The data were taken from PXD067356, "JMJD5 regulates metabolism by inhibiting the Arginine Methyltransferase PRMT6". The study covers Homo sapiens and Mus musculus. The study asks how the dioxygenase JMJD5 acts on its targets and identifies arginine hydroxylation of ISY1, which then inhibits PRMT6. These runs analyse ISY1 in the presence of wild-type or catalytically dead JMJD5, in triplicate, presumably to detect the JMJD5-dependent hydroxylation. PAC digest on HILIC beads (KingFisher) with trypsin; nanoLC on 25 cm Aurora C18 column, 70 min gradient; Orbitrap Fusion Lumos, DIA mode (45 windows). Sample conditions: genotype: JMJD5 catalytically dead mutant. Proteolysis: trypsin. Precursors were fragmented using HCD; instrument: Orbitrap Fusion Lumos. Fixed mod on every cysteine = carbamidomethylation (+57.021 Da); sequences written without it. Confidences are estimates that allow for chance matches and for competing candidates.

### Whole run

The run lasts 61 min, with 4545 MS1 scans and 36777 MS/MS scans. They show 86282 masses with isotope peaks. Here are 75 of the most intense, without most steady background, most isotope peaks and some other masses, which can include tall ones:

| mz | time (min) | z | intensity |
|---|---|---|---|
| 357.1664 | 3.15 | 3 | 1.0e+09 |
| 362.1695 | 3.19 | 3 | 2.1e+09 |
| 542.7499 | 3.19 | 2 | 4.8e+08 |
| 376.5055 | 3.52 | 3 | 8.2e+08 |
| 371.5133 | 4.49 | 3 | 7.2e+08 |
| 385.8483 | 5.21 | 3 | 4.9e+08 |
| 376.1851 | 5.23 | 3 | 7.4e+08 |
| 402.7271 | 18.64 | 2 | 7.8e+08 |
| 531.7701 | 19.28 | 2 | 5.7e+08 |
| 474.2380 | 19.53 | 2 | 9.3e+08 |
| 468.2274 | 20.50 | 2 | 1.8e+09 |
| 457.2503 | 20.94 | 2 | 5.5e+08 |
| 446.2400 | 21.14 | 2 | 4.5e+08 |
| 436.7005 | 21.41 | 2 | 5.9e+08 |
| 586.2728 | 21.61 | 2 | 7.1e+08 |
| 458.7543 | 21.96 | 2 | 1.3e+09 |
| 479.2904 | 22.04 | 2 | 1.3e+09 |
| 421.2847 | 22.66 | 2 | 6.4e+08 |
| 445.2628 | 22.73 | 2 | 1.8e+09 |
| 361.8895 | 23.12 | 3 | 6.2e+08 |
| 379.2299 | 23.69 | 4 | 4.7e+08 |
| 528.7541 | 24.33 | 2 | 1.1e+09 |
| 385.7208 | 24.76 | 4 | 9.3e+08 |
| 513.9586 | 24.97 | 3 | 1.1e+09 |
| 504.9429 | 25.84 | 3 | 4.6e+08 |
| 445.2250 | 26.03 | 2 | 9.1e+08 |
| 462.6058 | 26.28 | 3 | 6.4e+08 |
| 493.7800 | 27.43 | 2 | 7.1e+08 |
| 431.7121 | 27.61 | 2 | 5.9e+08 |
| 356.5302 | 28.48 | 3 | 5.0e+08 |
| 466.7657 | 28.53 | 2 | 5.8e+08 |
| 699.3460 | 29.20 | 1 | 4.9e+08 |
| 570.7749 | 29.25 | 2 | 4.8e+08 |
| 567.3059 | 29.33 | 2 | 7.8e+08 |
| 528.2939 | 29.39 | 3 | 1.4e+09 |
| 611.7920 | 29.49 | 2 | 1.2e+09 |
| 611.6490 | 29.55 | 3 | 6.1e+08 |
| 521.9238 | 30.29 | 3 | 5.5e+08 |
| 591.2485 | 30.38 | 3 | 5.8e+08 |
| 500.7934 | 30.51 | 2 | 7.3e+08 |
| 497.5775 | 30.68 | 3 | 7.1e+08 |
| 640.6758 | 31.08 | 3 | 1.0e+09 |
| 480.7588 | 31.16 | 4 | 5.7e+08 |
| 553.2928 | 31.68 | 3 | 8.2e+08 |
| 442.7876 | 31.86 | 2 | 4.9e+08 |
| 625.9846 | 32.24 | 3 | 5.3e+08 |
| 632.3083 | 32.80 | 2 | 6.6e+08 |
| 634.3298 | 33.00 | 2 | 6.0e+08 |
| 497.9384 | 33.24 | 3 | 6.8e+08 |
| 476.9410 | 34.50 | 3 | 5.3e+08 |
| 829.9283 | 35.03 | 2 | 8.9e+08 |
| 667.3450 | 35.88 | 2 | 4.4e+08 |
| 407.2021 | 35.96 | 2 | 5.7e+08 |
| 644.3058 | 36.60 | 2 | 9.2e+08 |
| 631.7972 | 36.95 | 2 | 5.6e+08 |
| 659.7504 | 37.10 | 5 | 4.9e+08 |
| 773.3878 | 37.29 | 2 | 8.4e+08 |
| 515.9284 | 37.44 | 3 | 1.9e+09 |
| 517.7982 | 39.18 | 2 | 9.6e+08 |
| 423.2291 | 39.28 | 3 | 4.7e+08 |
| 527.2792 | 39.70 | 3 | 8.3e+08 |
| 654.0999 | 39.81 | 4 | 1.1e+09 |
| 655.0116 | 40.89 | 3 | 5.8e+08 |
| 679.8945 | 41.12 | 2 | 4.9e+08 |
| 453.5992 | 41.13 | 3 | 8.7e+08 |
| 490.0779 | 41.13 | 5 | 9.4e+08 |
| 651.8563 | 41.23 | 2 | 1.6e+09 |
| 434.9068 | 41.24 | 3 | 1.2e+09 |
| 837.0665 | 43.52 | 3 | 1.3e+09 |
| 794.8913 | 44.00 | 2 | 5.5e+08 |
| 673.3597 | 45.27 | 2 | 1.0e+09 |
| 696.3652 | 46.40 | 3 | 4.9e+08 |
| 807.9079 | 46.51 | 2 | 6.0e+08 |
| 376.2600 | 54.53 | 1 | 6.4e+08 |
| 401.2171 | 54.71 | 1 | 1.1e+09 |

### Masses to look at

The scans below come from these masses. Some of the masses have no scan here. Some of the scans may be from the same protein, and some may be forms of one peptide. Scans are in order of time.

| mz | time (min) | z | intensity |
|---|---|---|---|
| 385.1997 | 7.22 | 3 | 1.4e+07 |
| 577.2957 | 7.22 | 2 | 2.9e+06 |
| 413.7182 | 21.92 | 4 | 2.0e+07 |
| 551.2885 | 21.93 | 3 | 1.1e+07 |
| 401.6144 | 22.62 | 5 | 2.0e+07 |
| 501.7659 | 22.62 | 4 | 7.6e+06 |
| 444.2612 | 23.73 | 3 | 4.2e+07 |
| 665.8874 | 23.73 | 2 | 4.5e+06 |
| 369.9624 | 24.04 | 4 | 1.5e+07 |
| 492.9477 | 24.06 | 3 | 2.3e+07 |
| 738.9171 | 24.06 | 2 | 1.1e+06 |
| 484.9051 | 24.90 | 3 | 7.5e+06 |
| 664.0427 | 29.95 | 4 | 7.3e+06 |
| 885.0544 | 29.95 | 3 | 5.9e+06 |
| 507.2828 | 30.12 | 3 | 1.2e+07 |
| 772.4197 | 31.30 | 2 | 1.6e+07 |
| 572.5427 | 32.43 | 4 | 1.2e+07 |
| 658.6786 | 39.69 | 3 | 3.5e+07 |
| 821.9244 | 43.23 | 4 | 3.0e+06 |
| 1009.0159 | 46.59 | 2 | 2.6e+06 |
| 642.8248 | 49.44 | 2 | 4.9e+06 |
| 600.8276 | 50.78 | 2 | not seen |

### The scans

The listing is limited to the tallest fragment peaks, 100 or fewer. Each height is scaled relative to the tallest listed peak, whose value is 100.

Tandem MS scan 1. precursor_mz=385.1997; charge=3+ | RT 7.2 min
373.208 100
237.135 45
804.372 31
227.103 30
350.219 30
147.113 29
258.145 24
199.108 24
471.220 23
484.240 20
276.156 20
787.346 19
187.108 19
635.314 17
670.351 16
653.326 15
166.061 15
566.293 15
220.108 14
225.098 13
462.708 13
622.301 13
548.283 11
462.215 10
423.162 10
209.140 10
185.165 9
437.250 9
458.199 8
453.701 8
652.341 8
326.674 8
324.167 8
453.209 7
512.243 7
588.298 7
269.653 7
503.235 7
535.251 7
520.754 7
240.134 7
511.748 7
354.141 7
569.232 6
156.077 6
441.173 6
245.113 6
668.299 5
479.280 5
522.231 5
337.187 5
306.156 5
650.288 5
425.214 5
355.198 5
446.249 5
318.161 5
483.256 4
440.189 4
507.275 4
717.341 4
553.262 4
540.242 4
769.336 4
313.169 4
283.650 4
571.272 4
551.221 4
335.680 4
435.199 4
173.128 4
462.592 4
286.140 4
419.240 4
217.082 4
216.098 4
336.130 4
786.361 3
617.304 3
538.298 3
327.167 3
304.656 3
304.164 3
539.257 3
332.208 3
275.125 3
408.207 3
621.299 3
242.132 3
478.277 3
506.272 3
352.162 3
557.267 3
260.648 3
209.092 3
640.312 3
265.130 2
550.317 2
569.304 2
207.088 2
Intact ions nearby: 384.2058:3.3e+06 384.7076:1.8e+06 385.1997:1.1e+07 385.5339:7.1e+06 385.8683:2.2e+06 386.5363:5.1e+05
Best hit: IVHSESQPEK
ID confidence: almost certain, 99%
Protein: Protein Shroom2 (SHROOM2, Q13796)
Interpreted peaks: 147.113 = y1; 185.165 = a2; 187.108 = y3(2+); 199.108 = int(PE-28); 207.088 = int(HS-18); 209.092 = int(PE-18); 209.140 = int(VH-28); 216.098 = int(SQ); 217.082 = int(SE); 225.098 = int(HS); 227.103 = int(PE); 237.135 = int(VH); 242.132 = y4-18(2+); 258.145 = y2-18; 276.156 = y2; 283.650 = b5(2+); 286.140 = y5-17(2+); 306.156 = int(VHS-18); 318.161 = b6-18(2+); 324.167 = int(VHS); 327.167 = b6(2+); 332.208 = b3-18; 336.130 = int(HSE-18); 350.219 = b3; 354.141 = int(HSE); 355.198 = y3-18; 373.208 = y3; 419.240 = b4-18; 437.250 = b4; 441.173 = int(HSES); 453.209 = int(VHSE); 462.215 = y8-18(2+); 462.708 = y8-17(2+); 471.220 = y8(2+); 483.256 = y4-18; 484.240 = y4-17; 511.748 = y9-18(2+); 512.243 = y9-17(2+); 520.754 = y9(2+); 538.298 = a5; 548.283 = b5-18; 566.293 = b5; 571.272 = y5-17; 588.298 = y5; 635.314 = b6-18; 653.326 = b6; 717.341 = y6; 786.361 = y7-18; 787.346 = y7-17; 804.372 = y7

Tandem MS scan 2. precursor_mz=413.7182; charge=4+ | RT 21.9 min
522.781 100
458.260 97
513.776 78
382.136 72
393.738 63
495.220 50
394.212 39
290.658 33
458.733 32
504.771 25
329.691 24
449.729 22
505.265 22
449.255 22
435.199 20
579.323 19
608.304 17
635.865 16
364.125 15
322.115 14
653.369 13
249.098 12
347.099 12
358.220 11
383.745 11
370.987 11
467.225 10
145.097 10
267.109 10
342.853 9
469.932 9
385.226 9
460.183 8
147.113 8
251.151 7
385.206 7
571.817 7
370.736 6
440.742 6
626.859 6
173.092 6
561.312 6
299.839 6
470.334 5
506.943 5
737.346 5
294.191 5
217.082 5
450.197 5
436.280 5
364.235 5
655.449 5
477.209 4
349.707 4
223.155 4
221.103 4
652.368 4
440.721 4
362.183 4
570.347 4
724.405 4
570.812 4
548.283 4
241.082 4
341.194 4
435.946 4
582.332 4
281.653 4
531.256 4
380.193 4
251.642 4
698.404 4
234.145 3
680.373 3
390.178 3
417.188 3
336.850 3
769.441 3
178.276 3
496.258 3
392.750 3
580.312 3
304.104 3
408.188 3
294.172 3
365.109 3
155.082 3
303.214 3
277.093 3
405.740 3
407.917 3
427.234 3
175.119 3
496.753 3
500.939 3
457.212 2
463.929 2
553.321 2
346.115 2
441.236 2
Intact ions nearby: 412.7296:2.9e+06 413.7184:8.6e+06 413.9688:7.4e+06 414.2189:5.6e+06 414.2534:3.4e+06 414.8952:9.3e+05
Best hit: DEHLLEEAQQRRK
ID confidence: almost certain, 99%
Protein: Protein Shroom2 (SHROOM2, Q13796)
Interpreted peaks: 147.113 = y1; 217.082 = a2; 223.155 = int(HL-28); 249.098 = int(EH-18); 251.151 = int(HL); 267.109 = int(EH); 294.191 = y4(2+); 303.214 = y2; 349.707 = y5-17(2+); 358.220 = y5(2+); 362.183 = int(EHL-18); 364.125 = b3-18; 364.235 = int(HLL); 380.193 = int(EHL); 382.136 = b3; 385.226 = y6-17(2+); 393.738 = y6(2+); 449.255 = y7-18(2+); 458.260 = y7(2+); 467.225 = a4; 469.932 = y11(3+); 477.209 = b4-18; 495.220 = b4; 513.776 = y8-18(2+); 522.781 = y8(2+); 570.347 = y4-17; 570.812 = y9-17(2+); 579.323 = y9(2+); 580.312 = a5; 608.304 = b5; 626.859 = y10-18(2+); 635.865 = y10(2+); 698.404 = y5-17; 737.346 = b6; 769.441 = y6-17

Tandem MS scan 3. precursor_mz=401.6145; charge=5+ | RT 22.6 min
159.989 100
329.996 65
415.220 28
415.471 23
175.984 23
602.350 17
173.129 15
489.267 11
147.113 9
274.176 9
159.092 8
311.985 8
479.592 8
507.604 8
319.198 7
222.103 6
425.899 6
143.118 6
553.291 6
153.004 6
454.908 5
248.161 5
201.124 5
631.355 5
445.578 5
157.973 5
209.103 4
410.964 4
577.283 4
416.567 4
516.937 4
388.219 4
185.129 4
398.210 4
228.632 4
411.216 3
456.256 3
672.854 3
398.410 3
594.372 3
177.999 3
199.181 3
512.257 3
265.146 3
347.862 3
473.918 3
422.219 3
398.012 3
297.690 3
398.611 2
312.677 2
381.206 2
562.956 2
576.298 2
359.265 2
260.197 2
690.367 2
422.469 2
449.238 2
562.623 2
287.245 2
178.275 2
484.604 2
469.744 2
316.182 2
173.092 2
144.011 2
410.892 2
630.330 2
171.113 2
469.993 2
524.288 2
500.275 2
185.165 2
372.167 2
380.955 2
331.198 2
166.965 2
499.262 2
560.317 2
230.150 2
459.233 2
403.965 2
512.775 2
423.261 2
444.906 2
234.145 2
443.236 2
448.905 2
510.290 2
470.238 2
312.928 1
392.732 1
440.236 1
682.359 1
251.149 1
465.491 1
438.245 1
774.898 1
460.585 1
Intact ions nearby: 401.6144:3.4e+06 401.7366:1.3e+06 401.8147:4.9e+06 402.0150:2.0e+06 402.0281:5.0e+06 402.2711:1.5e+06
Best hit: RRSELGWRPHSWHATK
ID confidence: highly likely, 90%
Protein: Protein Shroom2 (SHROOM2, Q13796)
Interpreted peaks: 147.113 = y1; 159.092 = imm(W); 228.632 = y4(2+); 230.150 = y2-18; 248.161 = y2; 265.146 = b4(2+); 319.198 = y3; 347.862 = b8(3+); 398.012 = p-18(5+); 398.210 = p-17(5+); 398.410 = p-17(5+) 13C; 398.611 = p-17(5+) 13C2; 425.899 = b10(3+); 438.245 = y4-18; 443.236 = b7(2+); 454.908 = b11(3+); 456.256 = y4; 512.257 = b4-17; 512.775 = b8-17(2+); 516.937 = b12(3+); 562.623 = b13(3+); 562.956 = b13(3+) 13C; 672.854 = b11-18(2+); 682.359 = b6-17; 774.898 = b12(2+)
Likely interfering peptide: SLITGPSK (2+, m/z 401.74): 201.124 = b2; 234.145 = y2; 331.198 = y3; 388.219 = y4; 489.267 = y5; 602.350 = y6

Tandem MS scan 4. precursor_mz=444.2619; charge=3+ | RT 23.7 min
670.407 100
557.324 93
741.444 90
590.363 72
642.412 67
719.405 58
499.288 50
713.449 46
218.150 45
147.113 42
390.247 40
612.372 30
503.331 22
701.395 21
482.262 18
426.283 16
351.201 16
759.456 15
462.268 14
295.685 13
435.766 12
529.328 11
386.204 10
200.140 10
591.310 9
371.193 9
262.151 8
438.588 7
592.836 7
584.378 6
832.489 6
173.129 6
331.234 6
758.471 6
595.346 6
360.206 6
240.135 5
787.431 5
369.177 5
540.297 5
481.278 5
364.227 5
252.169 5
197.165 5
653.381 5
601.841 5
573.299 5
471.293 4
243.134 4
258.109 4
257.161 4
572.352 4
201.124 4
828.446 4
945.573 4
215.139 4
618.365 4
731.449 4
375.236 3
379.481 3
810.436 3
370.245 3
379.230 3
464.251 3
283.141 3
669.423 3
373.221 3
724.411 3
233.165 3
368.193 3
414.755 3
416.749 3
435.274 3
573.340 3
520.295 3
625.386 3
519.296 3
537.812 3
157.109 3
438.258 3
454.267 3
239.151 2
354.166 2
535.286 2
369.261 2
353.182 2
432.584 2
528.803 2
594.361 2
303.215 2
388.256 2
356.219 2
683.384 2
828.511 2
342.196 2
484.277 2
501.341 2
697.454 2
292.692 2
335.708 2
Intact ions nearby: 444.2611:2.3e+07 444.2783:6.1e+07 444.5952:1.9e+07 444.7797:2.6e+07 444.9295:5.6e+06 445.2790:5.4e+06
Best hit: KQELIESISRK
ID confidence: almost certain, 99%
Protein: Protein Shroom2 (SHROOM2, Q13796)
Interpreted peaks: 147.113 = y1; 173.129 = int(SI-28); 201.124 = int(SI); 215.139 = int(EL-28); 239.151 = b2-18; 240.135 = b2-17; 243.134 = int(EL); 252.169 = y4(2+); 257.161 = b2; 258.109 = int(QE); 295.685 = y5(2+); 303.215 = y2; 351.201 = y6-18(2+); 353.182 = int(QEL-18); 356.219 = int(ELI); 360.206 = y6(2+); 368.193 = b3-18; 369.177 = b3-17; 371.193 = int(QEL); 373.221 = y3-17; 386.204 = b3; 390.247 = y3; 416.749 = y7(2+); 438.258 = p-18(3+); 438.588 = p-17(3+); 462.268 = b8-18(2+); 471.293 = a4; 481.278 = b4-18; 482.262 = b4-17; 484.277 = int(QELI); 499.288 = b4; 503.331 = y4; 528.803 = y9-18(2+); 537.812 = y9(2+); 572.352 = y5-18; 573.340 = y5-17; 584.378 = a5; 590.363 = y5; 592.836 = b10(2+); 594.361 = b5-18; 595.346 = b5-17; 601.841 = y10(2+); 612.372 = b5; 701.395 = y6-18; 719.405 = y6; 810.436 = b7-18; 828.446 = b7; 832.489 = y7; 945.573 = y8
Likely interfering peptide: RIVGMIAK (2+, m/z 444.28): 218.150 = y2; 331.234 = y3; 369.261 = b3; 426.283 = b4; 519.296 = y5; 557.324 = b5; 618.365 = y6; 670.407 = b6; 731.449 = y7; 741.444 = b7

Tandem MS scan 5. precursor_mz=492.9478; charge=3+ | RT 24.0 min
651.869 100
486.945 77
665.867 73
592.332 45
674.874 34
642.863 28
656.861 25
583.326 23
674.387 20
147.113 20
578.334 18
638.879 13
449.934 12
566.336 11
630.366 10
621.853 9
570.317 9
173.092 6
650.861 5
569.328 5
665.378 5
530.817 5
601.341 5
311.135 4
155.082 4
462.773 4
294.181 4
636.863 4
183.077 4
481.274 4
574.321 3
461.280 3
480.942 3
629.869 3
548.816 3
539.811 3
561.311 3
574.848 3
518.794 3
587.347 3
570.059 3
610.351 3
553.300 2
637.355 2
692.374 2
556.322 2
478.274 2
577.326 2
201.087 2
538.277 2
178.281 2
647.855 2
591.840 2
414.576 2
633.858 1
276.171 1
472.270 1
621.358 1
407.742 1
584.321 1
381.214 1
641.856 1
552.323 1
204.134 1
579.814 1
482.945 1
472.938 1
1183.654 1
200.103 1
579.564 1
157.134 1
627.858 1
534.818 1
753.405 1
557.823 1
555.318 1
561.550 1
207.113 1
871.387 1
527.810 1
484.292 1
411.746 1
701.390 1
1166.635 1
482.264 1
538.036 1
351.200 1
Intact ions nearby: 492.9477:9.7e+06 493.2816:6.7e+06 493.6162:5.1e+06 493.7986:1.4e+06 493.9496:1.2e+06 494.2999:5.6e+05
Best hit: EAQARVLRATSFK
ID confidence: almost certain, 99%
Protein: Protein Shroom2 (SHROOM2, Q13796)
Interpreted peaks: 147.113 = y1; 173.092 = a2; 183.077 = b2-18; 200.103 = int(AQ); 201.087 = b2; 276.171 = y2-18; 294.181 = y2; 311.135 = b3-18; 381.214 = y3; 411.746 = y7(2+); 449.934 = y12(3+); 461.280 = y8(2+); 462.773 = b8(2+); 482.264 = y4; 486.945 = p-18(3+); 530.817 = y9-17(2+); 538.277 = b5-18; 539.811 = b10-18(2+); 548.816 = b10(2+); 553.300 = y5; 566.336 = y10-17(2+); 574.848 = y10(2+); 583.326 = b11-18(2+); 592.332 = b11(2+); 629.869 = y11-18(2+); 630.366 = y11-17(2+); 638.879 = y11(2+); 656.861 = b12-18(2+); 665.867 = b12(2+); 692.374 = y6-17; 1166.635 = b11-17; 1183.654 = b11

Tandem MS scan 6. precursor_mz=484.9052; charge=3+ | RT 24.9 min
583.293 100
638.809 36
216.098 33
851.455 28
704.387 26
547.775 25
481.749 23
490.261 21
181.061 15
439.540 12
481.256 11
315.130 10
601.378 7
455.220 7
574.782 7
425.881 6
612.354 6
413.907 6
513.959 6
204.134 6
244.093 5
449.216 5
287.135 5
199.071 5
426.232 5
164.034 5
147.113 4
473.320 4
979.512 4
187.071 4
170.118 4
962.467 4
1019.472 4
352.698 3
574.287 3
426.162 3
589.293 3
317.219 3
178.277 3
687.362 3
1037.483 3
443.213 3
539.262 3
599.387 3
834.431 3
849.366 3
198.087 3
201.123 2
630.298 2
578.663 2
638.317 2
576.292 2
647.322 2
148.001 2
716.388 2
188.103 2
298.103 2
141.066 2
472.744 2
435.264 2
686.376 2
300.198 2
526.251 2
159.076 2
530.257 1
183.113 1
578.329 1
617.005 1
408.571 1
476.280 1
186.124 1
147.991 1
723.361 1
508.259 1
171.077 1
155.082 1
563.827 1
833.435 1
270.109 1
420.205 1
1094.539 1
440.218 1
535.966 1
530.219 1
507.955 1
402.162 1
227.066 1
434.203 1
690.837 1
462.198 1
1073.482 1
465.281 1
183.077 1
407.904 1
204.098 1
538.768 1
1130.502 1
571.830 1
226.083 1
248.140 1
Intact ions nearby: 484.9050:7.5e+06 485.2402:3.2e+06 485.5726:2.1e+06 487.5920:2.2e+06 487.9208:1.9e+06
Best hit: unassigned

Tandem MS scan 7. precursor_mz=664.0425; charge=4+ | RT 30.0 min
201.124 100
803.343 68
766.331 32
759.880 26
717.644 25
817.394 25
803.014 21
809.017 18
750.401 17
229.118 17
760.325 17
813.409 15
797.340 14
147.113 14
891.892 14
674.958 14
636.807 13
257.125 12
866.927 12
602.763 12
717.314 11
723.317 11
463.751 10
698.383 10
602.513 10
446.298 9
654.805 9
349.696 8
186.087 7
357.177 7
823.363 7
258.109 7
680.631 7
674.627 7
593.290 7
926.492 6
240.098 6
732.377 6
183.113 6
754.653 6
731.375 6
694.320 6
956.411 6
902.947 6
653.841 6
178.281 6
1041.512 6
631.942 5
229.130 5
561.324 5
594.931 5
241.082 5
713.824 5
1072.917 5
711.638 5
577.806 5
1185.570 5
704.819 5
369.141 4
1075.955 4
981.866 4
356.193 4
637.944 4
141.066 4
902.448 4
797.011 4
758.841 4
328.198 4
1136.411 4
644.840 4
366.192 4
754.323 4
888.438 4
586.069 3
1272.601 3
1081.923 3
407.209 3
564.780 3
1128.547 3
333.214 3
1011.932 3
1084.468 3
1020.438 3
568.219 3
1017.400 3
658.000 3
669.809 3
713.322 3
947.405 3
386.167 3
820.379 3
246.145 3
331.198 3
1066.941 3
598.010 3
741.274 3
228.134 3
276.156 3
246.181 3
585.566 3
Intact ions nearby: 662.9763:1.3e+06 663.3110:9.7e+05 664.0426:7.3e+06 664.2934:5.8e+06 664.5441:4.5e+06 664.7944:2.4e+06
Best hit: DLQEQQEHEEDSGSDLDHDLSVK
ID confidence: almost certain, 99%
Protein: Protein Shroom2 (SHROOM2, Q13796)
Interpreted peaks: 147.113 = y1; 201.124 = a2; 229.118 = b2; 229.130 = int(QQ-28); 240.098 = int(QE-18); 246.181 = y2; 257.125 = int(QQ); 258.109 = int(QE); 333.214 = y3; 349.696 = y6(2+); 357.177 = b3; 386.167 = int(QEQ); 407.209 = y7(2+); 446.298 = y4; 463.751 = y8(2+); 561.324 = y5; 564.780 = y10(2+); 593.290 = y11(2+); 594.931 = y16(3+); 636.807 = y12(2+); 637.944 = y17(3+); 680.631 = y18(3+); 694.320 = y13(2+); 698.383 = y6; 723.317 = y19(3+); 758.841 = y14(2+); 766.331 = y20(3+); 809.017 = y21(3+); 813.409 = y7; 823.363 = y15(2+); 891.892 = y16(2+); 926.492 = y8; 947.405 = y17-18(2+); 956.411 = y17(2+); 1011.932 = y18-17(2+); 1020.438 = y18(2+); 1041.512 = y9; 1075.955 = y19-17(2+); 1084.468 = y19(2+); 1128.547 = y10; 1185.570 = y11; 1272.601 = y12

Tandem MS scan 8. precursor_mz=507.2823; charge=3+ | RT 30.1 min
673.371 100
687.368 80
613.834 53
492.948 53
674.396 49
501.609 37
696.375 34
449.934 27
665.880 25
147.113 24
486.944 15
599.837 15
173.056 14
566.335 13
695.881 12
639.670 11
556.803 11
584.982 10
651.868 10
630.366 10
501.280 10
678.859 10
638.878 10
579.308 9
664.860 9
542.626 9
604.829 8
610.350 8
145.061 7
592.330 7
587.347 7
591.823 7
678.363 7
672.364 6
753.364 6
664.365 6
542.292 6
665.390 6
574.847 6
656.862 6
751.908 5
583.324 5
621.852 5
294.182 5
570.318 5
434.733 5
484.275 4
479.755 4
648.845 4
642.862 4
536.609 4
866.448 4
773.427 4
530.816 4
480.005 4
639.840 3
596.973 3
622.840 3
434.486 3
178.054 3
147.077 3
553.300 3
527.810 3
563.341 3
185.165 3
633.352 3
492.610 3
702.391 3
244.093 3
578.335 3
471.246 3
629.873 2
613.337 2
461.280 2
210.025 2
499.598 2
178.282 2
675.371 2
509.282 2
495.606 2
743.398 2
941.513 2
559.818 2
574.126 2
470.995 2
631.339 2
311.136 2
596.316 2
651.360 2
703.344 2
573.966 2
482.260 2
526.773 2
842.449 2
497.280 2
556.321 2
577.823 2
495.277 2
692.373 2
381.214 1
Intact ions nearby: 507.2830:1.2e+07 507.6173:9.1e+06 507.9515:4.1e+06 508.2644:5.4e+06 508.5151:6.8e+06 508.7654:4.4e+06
Compared with scan 5, the neutral mass is about 43.00 Da heavier. The peaks in common include scan 5's y2, y3, y4, y5, y8(2+), y10(2+), y11(2+) and y12(3+). Moved by the same mass, divided by the ion's charge: that scan's b2 to 244.093, b8(2+) to 484.275, b10(2+) to 570.318, b11(2+) to 613.834, b12(2+) to 687.368.
Best hit: [Carbamyl]-EAQARVLRATSFK
ID confidence: highly likely, 85%
Next best: something else - less likely, 15%
Protein: Protein Shroom2 (SHROOM2, Q13796)
Interpreted peaks: 145.061 = a1; 147.113 = y1; 173.056 = b1; 244.093 = b2; 294.182 = y2; 381.214 = y3; 449.934 = y12(3+); 461.280 = y8(2+); 482.260 = y4; 484.275 = b8(2+); 501.280 = p-18(3+); 501.609 = p-17(3+); 530.816 = y9-17(2+); 553.300 = y5; 566.335 = y10-17(2+); 570.318 = b10(2+); 574.847 = y10(2+); 604.829 = b11-18(2+); 613.834 = b11(2+); 629.873 = y11-18(2+); 630.366 = y11-17(2+); 638.878 = y11(2+); 665.390 = y12-18(2+); 665.880 = y12-17(2+); 674.396 = y12(2+); 678.363 = b12-18(2+); 678.859 = b12-17(2+); 687.368 = b12(2+); 692.373 = y6-17

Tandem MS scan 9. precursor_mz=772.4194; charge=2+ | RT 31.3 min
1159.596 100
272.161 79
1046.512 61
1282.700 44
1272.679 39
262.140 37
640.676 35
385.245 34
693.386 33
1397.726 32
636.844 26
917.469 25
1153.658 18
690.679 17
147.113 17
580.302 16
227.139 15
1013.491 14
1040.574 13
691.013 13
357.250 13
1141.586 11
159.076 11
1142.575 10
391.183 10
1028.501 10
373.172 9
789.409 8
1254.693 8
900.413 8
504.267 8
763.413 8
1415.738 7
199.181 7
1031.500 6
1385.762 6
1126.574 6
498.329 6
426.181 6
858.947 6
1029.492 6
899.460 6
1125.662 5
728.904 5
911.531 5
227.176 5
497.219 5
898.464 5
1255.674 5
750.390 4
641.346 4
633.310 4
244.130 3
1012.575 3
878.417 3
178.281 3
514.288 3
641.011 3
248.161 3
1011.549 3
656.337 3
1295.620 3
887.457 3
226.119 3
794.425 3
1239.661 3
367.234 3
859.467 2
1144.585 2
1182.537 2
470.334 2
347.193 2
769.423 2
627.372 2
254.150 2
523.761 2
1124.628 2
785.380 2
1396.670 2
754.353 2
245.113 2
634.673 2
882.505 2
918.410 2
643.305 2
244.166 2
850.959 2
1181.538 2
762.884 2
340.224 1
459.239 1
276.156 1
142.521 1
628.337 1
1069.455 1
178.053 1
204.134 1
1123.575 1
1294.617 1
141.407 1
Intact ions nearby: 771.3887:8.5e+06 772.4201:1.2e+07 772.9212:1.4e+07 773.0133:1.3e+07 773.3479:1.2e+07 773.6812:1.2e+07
Best hit: SALIIEQRELEDK
ID confidence: almost certain, 99%
Protein: Protein Shroom2 (SHROOM2, Q13796)
Interpreted peaks: 147.113 = y1; 159.076 = b2; 199.181 = int(LI-28); 227.176 = int(LI); 244.130 = y2-18; 244.166 = a3; 245.113 = y2-17; 254.150 = b3-18; 262.140 = y2; 272.161 = b3; 357.250 = a4; 367.234 = b4-18; 373.172 = y3-18; 385.245 = b4; 391.183 = y3; 459.239 = y7(2+); 470.334 = a5; 498.329 = b5; 504.267 = y4; 523.761 = y8(2+); 580.302 = y9(2+); 627.372 = b6; 628.337 = y10-17(2+); 633.310 = y5; 636.844 = y10(2+); 693.386 = y11(2+); 728.904 = y12(2+); 763.413 = p-18(2+); 789.409 = y6; 899.460 = y7-18; 911.531 = b8; 917.469 = y7; 1012.575 = a9; 1028.501 = y8-18; 1029.492 = y8-17; 1040.574 = b9; 1046.512 = y8; 1125.662 = a10; 1141.586 = y9-18; 1142.575 = y9-17; 1153.658 = b10; 1159.596 = y9; 1272.679 = y10; 1282.700 = b11; 1385.762 = y11; 1397.726 = b12

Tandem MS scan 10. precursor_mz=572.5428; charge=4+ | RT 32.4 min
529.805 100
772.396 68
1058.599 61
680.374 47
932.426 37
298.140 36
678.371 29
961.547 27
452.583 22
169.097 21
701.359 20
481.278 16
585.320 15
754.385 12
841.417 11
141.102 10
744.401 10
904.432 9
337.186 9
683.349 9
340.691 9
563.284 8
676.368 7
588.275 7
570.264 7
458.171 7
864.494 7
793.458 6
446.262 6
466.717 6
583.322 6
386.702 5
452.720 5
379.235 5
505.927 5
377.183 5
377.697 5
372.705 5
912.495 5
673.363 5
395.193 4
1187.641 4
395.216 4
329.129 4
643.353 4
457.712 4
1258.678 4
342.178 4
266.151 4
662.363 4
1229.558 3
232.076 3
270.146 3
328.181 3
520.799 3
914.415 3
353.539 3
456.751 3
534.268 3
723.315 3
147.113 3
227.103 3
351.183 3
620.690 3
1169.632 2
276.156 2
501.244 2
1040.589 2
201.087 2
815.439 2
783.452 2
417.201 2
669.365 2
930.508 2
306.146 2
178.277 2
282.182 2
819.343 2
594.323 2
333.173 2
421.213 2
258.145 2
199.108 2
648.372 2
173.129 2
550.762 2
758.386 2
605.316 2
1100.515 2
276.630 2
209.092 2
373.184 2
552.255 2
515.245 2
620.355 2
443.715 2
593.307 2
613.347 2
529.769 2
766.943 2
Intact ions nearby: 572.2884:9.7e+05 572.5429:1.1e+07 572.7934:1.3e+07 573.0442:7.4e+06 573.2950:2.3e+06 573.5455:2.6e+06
Best hit: ESRQSLACPAEPPALPHGLEK
ID confidence: almost certain, 99%
Protein: Protein Shroom2 (SHROOM2, Q13796)
Interpreted peaks: 141.102 = int(PA-28); 147.113 = y1; 169.097 = int(PA); 199.108 = int(EP-28); 201.087 = int(AE); 209.092 = int(EP-18); 227.103 = int(EP); 232.076 = int(AC); 258.145 = y2-18; 266.151 = int(PPA); 276.156 = y2; 282.182 = int(PAL); 298.140 = int(PAE); 329.129 = int(ACP); 340.691 = y6(2+); 342.178 = b6-18(2+); 351.183 = b6(2+); 353.539 = y10(3+); 373.184 = b3; 377.697 = b7-18(2+); 379.235 = int(PPAL); 386.702 = b7(2+); 395.193 = int(PAEP); 446.262 = y4; 452.583 = y13(3+); 457.712 = b8-18(2+); 458.171 = int(CPAE); 466.717 = b8(2+); 481.278 = y9(2+); 501.244 = b4; 505.927 = y14(3+); 515.245 = b9(2+); 520.799 = y10-18(2+); 529.805 = y10(2+); 534.268 = int(PHGLE); 550.762 = b10(2+); 563.284 = int(PAEPPA); 570.264 = b5-18; 583.322 = y5; 585.320 = y11-18(2+); 588.275 = b5; 594.323 = y11(2+); 613.347 = int(PPALPH); 662.363 = y6-18; 669.365 = y13-18(2+); 673.363 = a6; 678.371 = y13(2+); 680.374 = y6; 683.349 = b6-18; 701.359 = b6; 744.401 = a7; 754.385 = b7-18; 758.386 = y14(2+); 772.396 = b7; 793.458 = y7; 864.494 = y8; 904.432 = a8; 914.415 = b8-18; 932.426 = b8; 961.547 = y9; 1040.589 = y10-18; 1058.599 = y10; 1100.515 = b10; 1169.632 = y11-18; 1187.641 = y11; 1229.558 = b11; 1258.678 = y12

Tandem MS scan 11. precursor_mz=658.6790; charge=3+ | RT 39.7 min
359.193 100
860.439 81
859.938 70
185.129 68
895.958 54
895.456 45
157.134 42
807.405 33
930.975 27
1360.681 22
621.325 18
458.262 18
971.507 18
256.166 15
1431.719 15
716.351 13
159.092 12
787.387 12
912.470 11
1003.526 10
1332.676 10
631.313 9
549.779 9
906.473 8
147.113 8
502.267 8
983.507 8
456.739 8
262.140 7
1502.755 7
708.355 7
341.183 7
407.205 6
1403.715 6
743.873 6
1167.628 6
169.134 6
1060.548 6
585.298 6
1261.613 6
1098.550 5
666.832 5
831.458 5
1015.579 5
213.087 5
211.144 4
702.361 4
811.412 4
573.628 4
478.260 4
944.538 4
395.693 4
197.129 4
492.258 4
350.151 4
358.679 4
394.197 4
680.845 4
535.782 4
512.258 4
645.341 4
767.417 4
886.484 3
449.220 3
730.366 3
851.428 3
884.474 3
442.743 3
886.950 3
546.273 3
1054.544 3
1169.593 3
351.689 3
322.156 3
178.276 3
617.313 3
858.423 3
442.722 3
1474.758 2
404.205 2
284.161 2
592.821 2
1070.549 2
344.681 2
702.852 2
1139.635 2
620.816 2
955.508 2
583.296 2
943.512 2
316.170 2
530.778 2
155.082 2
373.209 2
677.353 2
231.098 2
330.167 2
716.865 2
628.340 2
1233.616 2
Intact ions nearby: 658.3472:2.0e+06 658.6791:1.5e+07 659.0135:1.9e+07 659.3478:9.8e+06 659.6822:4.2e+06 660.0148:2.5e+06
Best hit: LAAPGRSNFGPVWYVPDK
ID confidence: almost certain, 99%
Protein: Protein Shroom2 (SHROOM2, Q13796)
Interpreted peaks: 147.113 = y1; 155.082 = int(PG); 157.134 = a2; 159.092 = imm(W); 169.134 = int(PV-28); 185.129 = b2; 197.129 = int(PV); 213.087 = int(PD); 256.166 = b3; 262.140 = y2; 322.156 = int(WY-28); 341.183 = y3-18; 350.151 = int(WY); 359.193 = y3; 395.693 = y6-17(2+); 404.205 = y6(2+); 449.220 = int(VWY); 458.262 = y4; 502.267 = y8(2+); 512.258 = int(PGRSN); 530.778 = y9(2+); 546.273 = int(PVWY); 573.628 = y15(3+); 621.325 = y5; 645.341 = int(PVWYV); 677.353 = b13(2+); 767.417 = b8; 807.405 = y6; 811.412 = y14(2+); 851.428 = y15-17(2+); 859.938 = y15(2+); 860.439 = y15(2+) 13C; 886.950 = y16-17(2+); 895.456 = y16(2+); 895.958 = y16(2+) 13C; 906.473 = y7; 930.975 = y17(2+); 943.512 = a10; 971.507 = b10; 1003.526 = y8; 1060.548 = y9; 1139.635 = a12; 1167.628 = b12
Likely interfering peptide: TSIAIDTIINQK (2+, m/z 658.87): 373.209 = b4; 831.458 = y7; 944.538 = y8; 1015.579 = y9

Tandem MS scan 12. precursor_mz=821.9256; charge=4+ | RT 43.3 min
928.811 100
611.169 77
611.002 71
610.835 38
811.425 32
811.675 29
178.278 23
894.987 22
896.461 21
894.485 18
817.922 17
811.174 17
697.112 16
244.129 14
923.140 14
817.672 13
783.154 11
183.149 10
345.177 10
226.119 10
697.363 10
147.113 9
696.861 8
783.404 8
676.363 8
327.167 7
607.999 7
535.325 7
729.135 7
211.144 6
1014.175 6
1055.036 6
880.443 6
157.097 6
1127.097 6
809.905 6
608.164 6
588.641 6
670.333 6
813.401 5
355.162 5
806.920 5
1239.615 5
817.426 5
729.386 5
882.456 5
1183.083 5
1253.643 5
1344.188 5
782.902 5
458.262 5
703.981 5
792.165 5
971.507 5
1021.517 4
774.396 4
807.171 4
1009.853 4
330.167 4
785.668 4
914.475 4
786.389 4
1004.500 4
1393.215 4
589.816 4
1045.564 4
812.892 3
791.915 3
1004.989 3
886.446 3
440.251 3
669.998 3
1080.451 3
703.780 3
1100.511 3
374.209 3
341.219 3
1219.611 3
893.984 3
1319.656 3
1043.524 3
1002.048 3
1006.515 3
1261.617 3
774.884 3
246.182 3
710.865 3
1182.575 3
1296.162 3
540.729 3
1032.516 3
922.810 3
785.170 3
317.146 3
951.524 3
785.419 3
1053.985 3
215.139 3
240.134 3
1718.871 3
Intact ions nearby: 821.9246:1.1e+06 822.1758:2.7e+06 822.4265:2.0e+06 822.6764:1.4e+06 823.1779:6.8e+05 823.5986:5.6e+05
Best hit: none found

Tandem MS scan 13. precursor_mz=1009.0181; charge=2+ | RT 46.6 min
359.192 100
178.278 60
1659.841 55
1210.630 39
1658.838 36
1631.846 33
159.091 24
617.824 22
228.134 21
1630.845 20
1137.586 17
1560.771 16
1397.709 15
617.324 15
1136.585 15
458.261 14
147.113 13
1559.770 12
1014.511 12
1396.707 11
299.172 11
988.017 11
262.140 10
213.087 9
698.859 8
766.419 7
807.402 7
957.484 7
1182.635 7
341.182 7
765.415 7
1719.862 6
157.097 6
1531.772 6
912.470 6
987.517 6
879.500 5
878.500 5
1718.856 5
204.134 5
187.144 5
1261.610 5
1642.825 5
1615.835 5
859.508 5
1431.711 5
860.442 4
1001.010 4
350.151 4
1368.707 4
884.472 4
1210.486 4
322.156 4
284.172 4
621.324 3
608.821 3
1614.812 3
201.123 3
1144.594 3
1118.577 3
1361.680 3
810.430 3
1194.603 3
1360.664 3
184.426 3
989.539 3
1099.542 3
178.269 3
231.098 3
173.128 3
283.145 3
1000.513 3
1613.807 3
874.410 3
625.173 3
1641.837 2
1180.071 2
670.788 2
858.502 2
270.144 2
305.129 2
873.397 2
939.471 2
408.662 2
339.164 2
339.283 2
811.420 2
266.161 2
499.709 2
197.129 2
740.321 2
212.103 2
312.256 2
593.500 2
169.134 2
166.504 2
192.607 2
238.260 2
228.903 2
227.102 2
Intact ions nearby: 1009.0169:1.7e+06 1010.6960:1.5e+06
Compared with scan 11, the neutral mass is about 43.01 Da heavier. Recurring here: scan 11's y1, y2, y3, y4, y5 and y6. Shifted by that mass, divided by the ion's charge: scan 11's b2 to 228.134, b3 to 299.172, b10 to 1014.511, b12 to 1210.630, b13(2+) to 698.859.
Best hit: [Carbamyl]-LAAPGRSNFGPVWYVPDK
ID confidence: highly likely, 85%
Next best: something else - less likely, 15%
Protein: Protein Shroom2 (SHROOM2, Q13796)
Interpreted peaks: 147.113 = y1; 157.097 = b1; 159.091 = imm(W); 169.134 = int(PV-28); 197.129 = int(PV); 213.087 = int(PD); 228.134 = b2; 262.140 = y2; 299.172 = b3; 322.156 = int(WY-28); 341.182 = y3-18; 350.151 = int(WY); 359.192 = y3; 458.261 = y4; 621.324 = y5; 698.859 = b13(2+); 807.402 = y6; 939.471 = b9-18; 957.484 = b9; 1000.513 = p-17(2+); 1001.010 = p-17(2+) 13C; 1014.511 = b10; 1182.635 = a12; 1210.630 = b12; 1368.707 = a13; 1396.707 = b13; 1397.709 = b13 13C; 1531.772 = a14; 1559.770 = b14; 1560.771 = b14 13C; 1630.845 = a15; 1631.846 = a15 13C; 1658.838 = b15; 1659.841 = b15 13C; 1718.856 = y15; 1719.862 = y15 13C

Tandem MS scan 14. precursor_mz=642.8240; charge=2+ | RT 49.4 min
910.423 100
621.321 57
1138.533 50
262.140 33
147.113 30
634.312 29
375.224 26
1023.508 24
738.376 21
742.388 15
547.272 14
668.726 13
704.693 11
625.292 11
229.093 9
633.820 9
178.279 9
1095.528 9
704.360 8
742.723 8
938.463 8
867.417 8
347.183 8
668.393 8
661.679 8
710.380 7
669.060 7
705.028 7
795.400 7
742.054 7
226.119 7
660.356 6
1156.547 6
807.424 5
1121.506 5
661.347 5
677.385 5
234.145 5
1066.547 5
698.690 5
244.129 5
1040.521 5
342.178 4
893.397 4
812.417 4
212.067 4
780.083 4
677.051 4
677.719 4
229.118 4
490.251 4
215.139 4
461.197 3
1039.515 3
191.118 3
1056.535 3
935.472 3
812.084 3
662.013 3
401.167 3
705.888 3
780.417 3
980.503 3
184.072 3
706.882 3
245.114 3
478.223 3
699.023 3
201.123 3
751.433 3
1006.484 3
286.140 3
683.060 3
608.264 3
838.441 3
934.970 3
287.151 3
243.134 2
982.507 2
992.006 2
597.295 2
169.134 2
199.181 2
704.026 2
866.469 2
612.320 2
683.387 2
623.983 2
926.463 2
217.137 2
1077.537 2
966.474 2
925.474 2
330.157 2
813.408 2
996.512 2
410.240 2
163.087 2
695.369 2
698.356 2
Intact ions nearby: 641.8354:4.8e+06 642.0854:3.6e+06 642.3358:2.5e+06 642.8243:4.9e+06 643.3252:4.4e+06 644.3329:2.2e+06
Best hit: [Carbamyl]-FRMFIGDLDK
ID confidence: highly likely, 90%
Protein: Protein Shroom2 (SHROOM2, Q13796)
Interpreted peaks: 147.113 = y1; 163.087 = a1; 201.123 = int(DL-28); 229.118 = int(DL); 244.129 = y2-18; 245.114 = y2-17; 262.140 = y2; 286.140 = int(IGD); 330.157 = b2-17; 347.183 = b2; 375.224 = y3; 401.167 = int(GDLD); 461.197 = b3-17; 478.223 = b3; 490.251 = y4; 547.272 = y5; 597.295 = a4; 608.264 = b4-17; 625.292 = b4; 633.820 = p-18(2+); 634.312 = p-17(2+); 660.356 = y6; 710.380 = a5; 738.376 = b5; 795.400 = b6; 807.424 = y7; 893.397 = b7-17; 910.423 = b7; 938.463 = y8; 1006.484 = b8-17; 1023.508 = b8; 1077.537 = y9-17; 1121.506 = b9-17; 1138.533 = b9

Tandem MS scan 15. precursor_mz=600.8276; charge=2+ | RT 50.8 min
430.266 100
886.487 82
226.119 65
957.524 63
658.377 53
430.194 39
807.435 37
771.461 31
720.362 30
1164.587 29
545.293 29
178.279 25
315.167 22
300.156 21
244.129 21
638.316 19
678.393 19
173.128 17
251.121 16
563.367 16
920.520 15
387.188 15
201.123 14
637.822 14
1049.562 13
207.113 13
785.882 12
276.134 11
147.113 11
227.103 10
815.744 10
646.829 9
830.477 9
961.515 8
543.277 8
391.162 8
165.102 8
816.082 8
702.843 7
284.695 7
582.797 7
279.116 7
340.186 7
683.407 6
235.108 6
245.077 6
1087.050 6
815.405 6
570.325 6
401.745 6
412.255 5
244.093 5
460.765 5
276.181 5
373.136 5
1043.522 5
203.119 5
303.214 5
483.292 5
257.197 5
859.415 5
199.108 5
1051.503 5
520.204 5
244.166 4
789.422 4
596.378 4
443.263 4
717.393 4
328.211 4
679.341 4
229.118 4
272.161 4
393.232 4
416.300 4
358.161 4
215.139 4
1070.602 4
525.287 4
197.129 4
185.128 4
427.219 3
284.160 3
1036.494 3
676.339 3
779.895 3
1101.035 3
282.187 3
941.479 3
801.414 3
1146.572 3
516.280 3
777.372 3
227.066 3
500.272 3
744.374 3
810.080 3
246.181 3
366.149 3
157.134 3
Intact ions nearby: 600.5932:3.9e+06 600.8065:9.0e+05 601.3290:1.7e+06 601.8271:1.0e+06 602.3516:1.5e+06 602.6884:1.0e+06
Best hit: [Carbamyl]-SLADILDPSVK
ID confidence: highly likely, 90%
Protein: Protein Shroom2 (SHROOM2, Q13796)
Interpreted peaks: 147.113 = y1; 157.134 = int(LA-28); 185.128 = int(LA); 201.123 = int(DI-28); 226.119 = b2-18; 229.118 = int(DI); 244.129 = b2; 246.181 = y2; 284.160 = int(PSV); 300.156 = int(LAD); 315.167 = b3; 412.255 = y4-18; 430.194 = b4; 430.266 = y4; 543.277 = b5; 545.293 = y5; 658.377 = y6; 771.461 = y7; 886.487 = y8; 957.524 = y9; 1070.602 = y10

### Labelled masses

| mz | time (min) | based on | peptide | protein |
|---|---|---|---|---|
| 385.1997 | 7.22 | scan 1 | IVHSESQPEK | SHROOM2 |
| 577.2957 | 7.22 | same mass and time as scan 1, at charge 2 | IVHSESQPEK | SHROOM2 |
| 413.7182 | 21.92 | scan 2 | DEHLLEEAQQRRK | SHROOM2 |
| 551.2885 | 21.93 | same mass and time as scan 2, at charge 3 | DEHLLEEAQQRRK | SHROOM2 |
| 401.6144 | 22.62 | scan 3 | RRSELGWRPHSWHATK | SHROOM2 |
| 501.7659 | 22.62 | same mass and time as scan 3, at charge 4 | RRSELGWRPHSWHATK | SHROOM2 |
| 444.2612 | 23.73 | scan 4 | KQELIESISRK | SHROOM2 |
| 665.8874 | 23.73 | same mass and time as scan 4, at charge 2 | KQELIESISRK | SHROOM2 |
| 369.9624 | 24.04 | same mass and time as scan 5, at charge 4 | EAQARVLRATSFK | SHROOM2 |
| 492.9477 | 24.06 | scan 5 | EAQARVLRATSFK | SHROOM2 |
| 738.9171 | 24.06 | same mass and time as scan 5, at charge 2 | EAQARVLRATSFK | SHROOM2 |
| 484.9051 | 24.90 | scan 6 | not assigned | - |
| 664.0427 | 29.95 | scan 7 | DLQEQQEHEEDSGSDLDHDLSVK | SHROOM2 |
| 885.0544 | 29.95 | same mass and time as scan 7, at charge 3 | DLQEQQEHEEDSGSDLDHDLSVK | SHROOM2 |
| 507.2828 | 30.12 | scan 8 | [Carbamyl]-EAQARVLRATSFK | SHROOM2 |
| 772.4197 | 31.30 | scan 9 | SALIIEQRELEDK | SHROOM2 |
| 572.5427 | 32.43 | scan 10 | ESRQSLACPAEPPALPHGLEK | SHROOM2 |
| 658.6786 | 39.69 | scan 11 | LAAPGRSNFGPVWYVPDK | SHROOM2 |
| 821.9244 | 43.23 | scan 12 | not assigned | - |
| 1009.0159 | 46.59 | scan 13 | [Carbamyl]-LAAPGRSNFGPVWYVPDK | SHROOM2 |
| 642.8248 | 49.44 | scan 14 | [Carbamyl]-FRMFIGDLDK | SHROOM2 |
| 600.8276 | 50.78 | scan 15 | [Carbamyl]-SLADILDPSVK | SHROOM2 |

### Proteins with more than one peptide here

- Scans 1, 2, 3, 4, 5, 7, 8, 9, 10, 11, 13, 14 and 15: 11 peptides of Protein Shroom2 (SHROOM2, Q13796). These scans cover residues 106-121, 290-307, 686-698, 1214-1244, 1329-1339, 1354-1366, 1414-1447, 1488-1497 and 1583-1595 of its 1616 residues.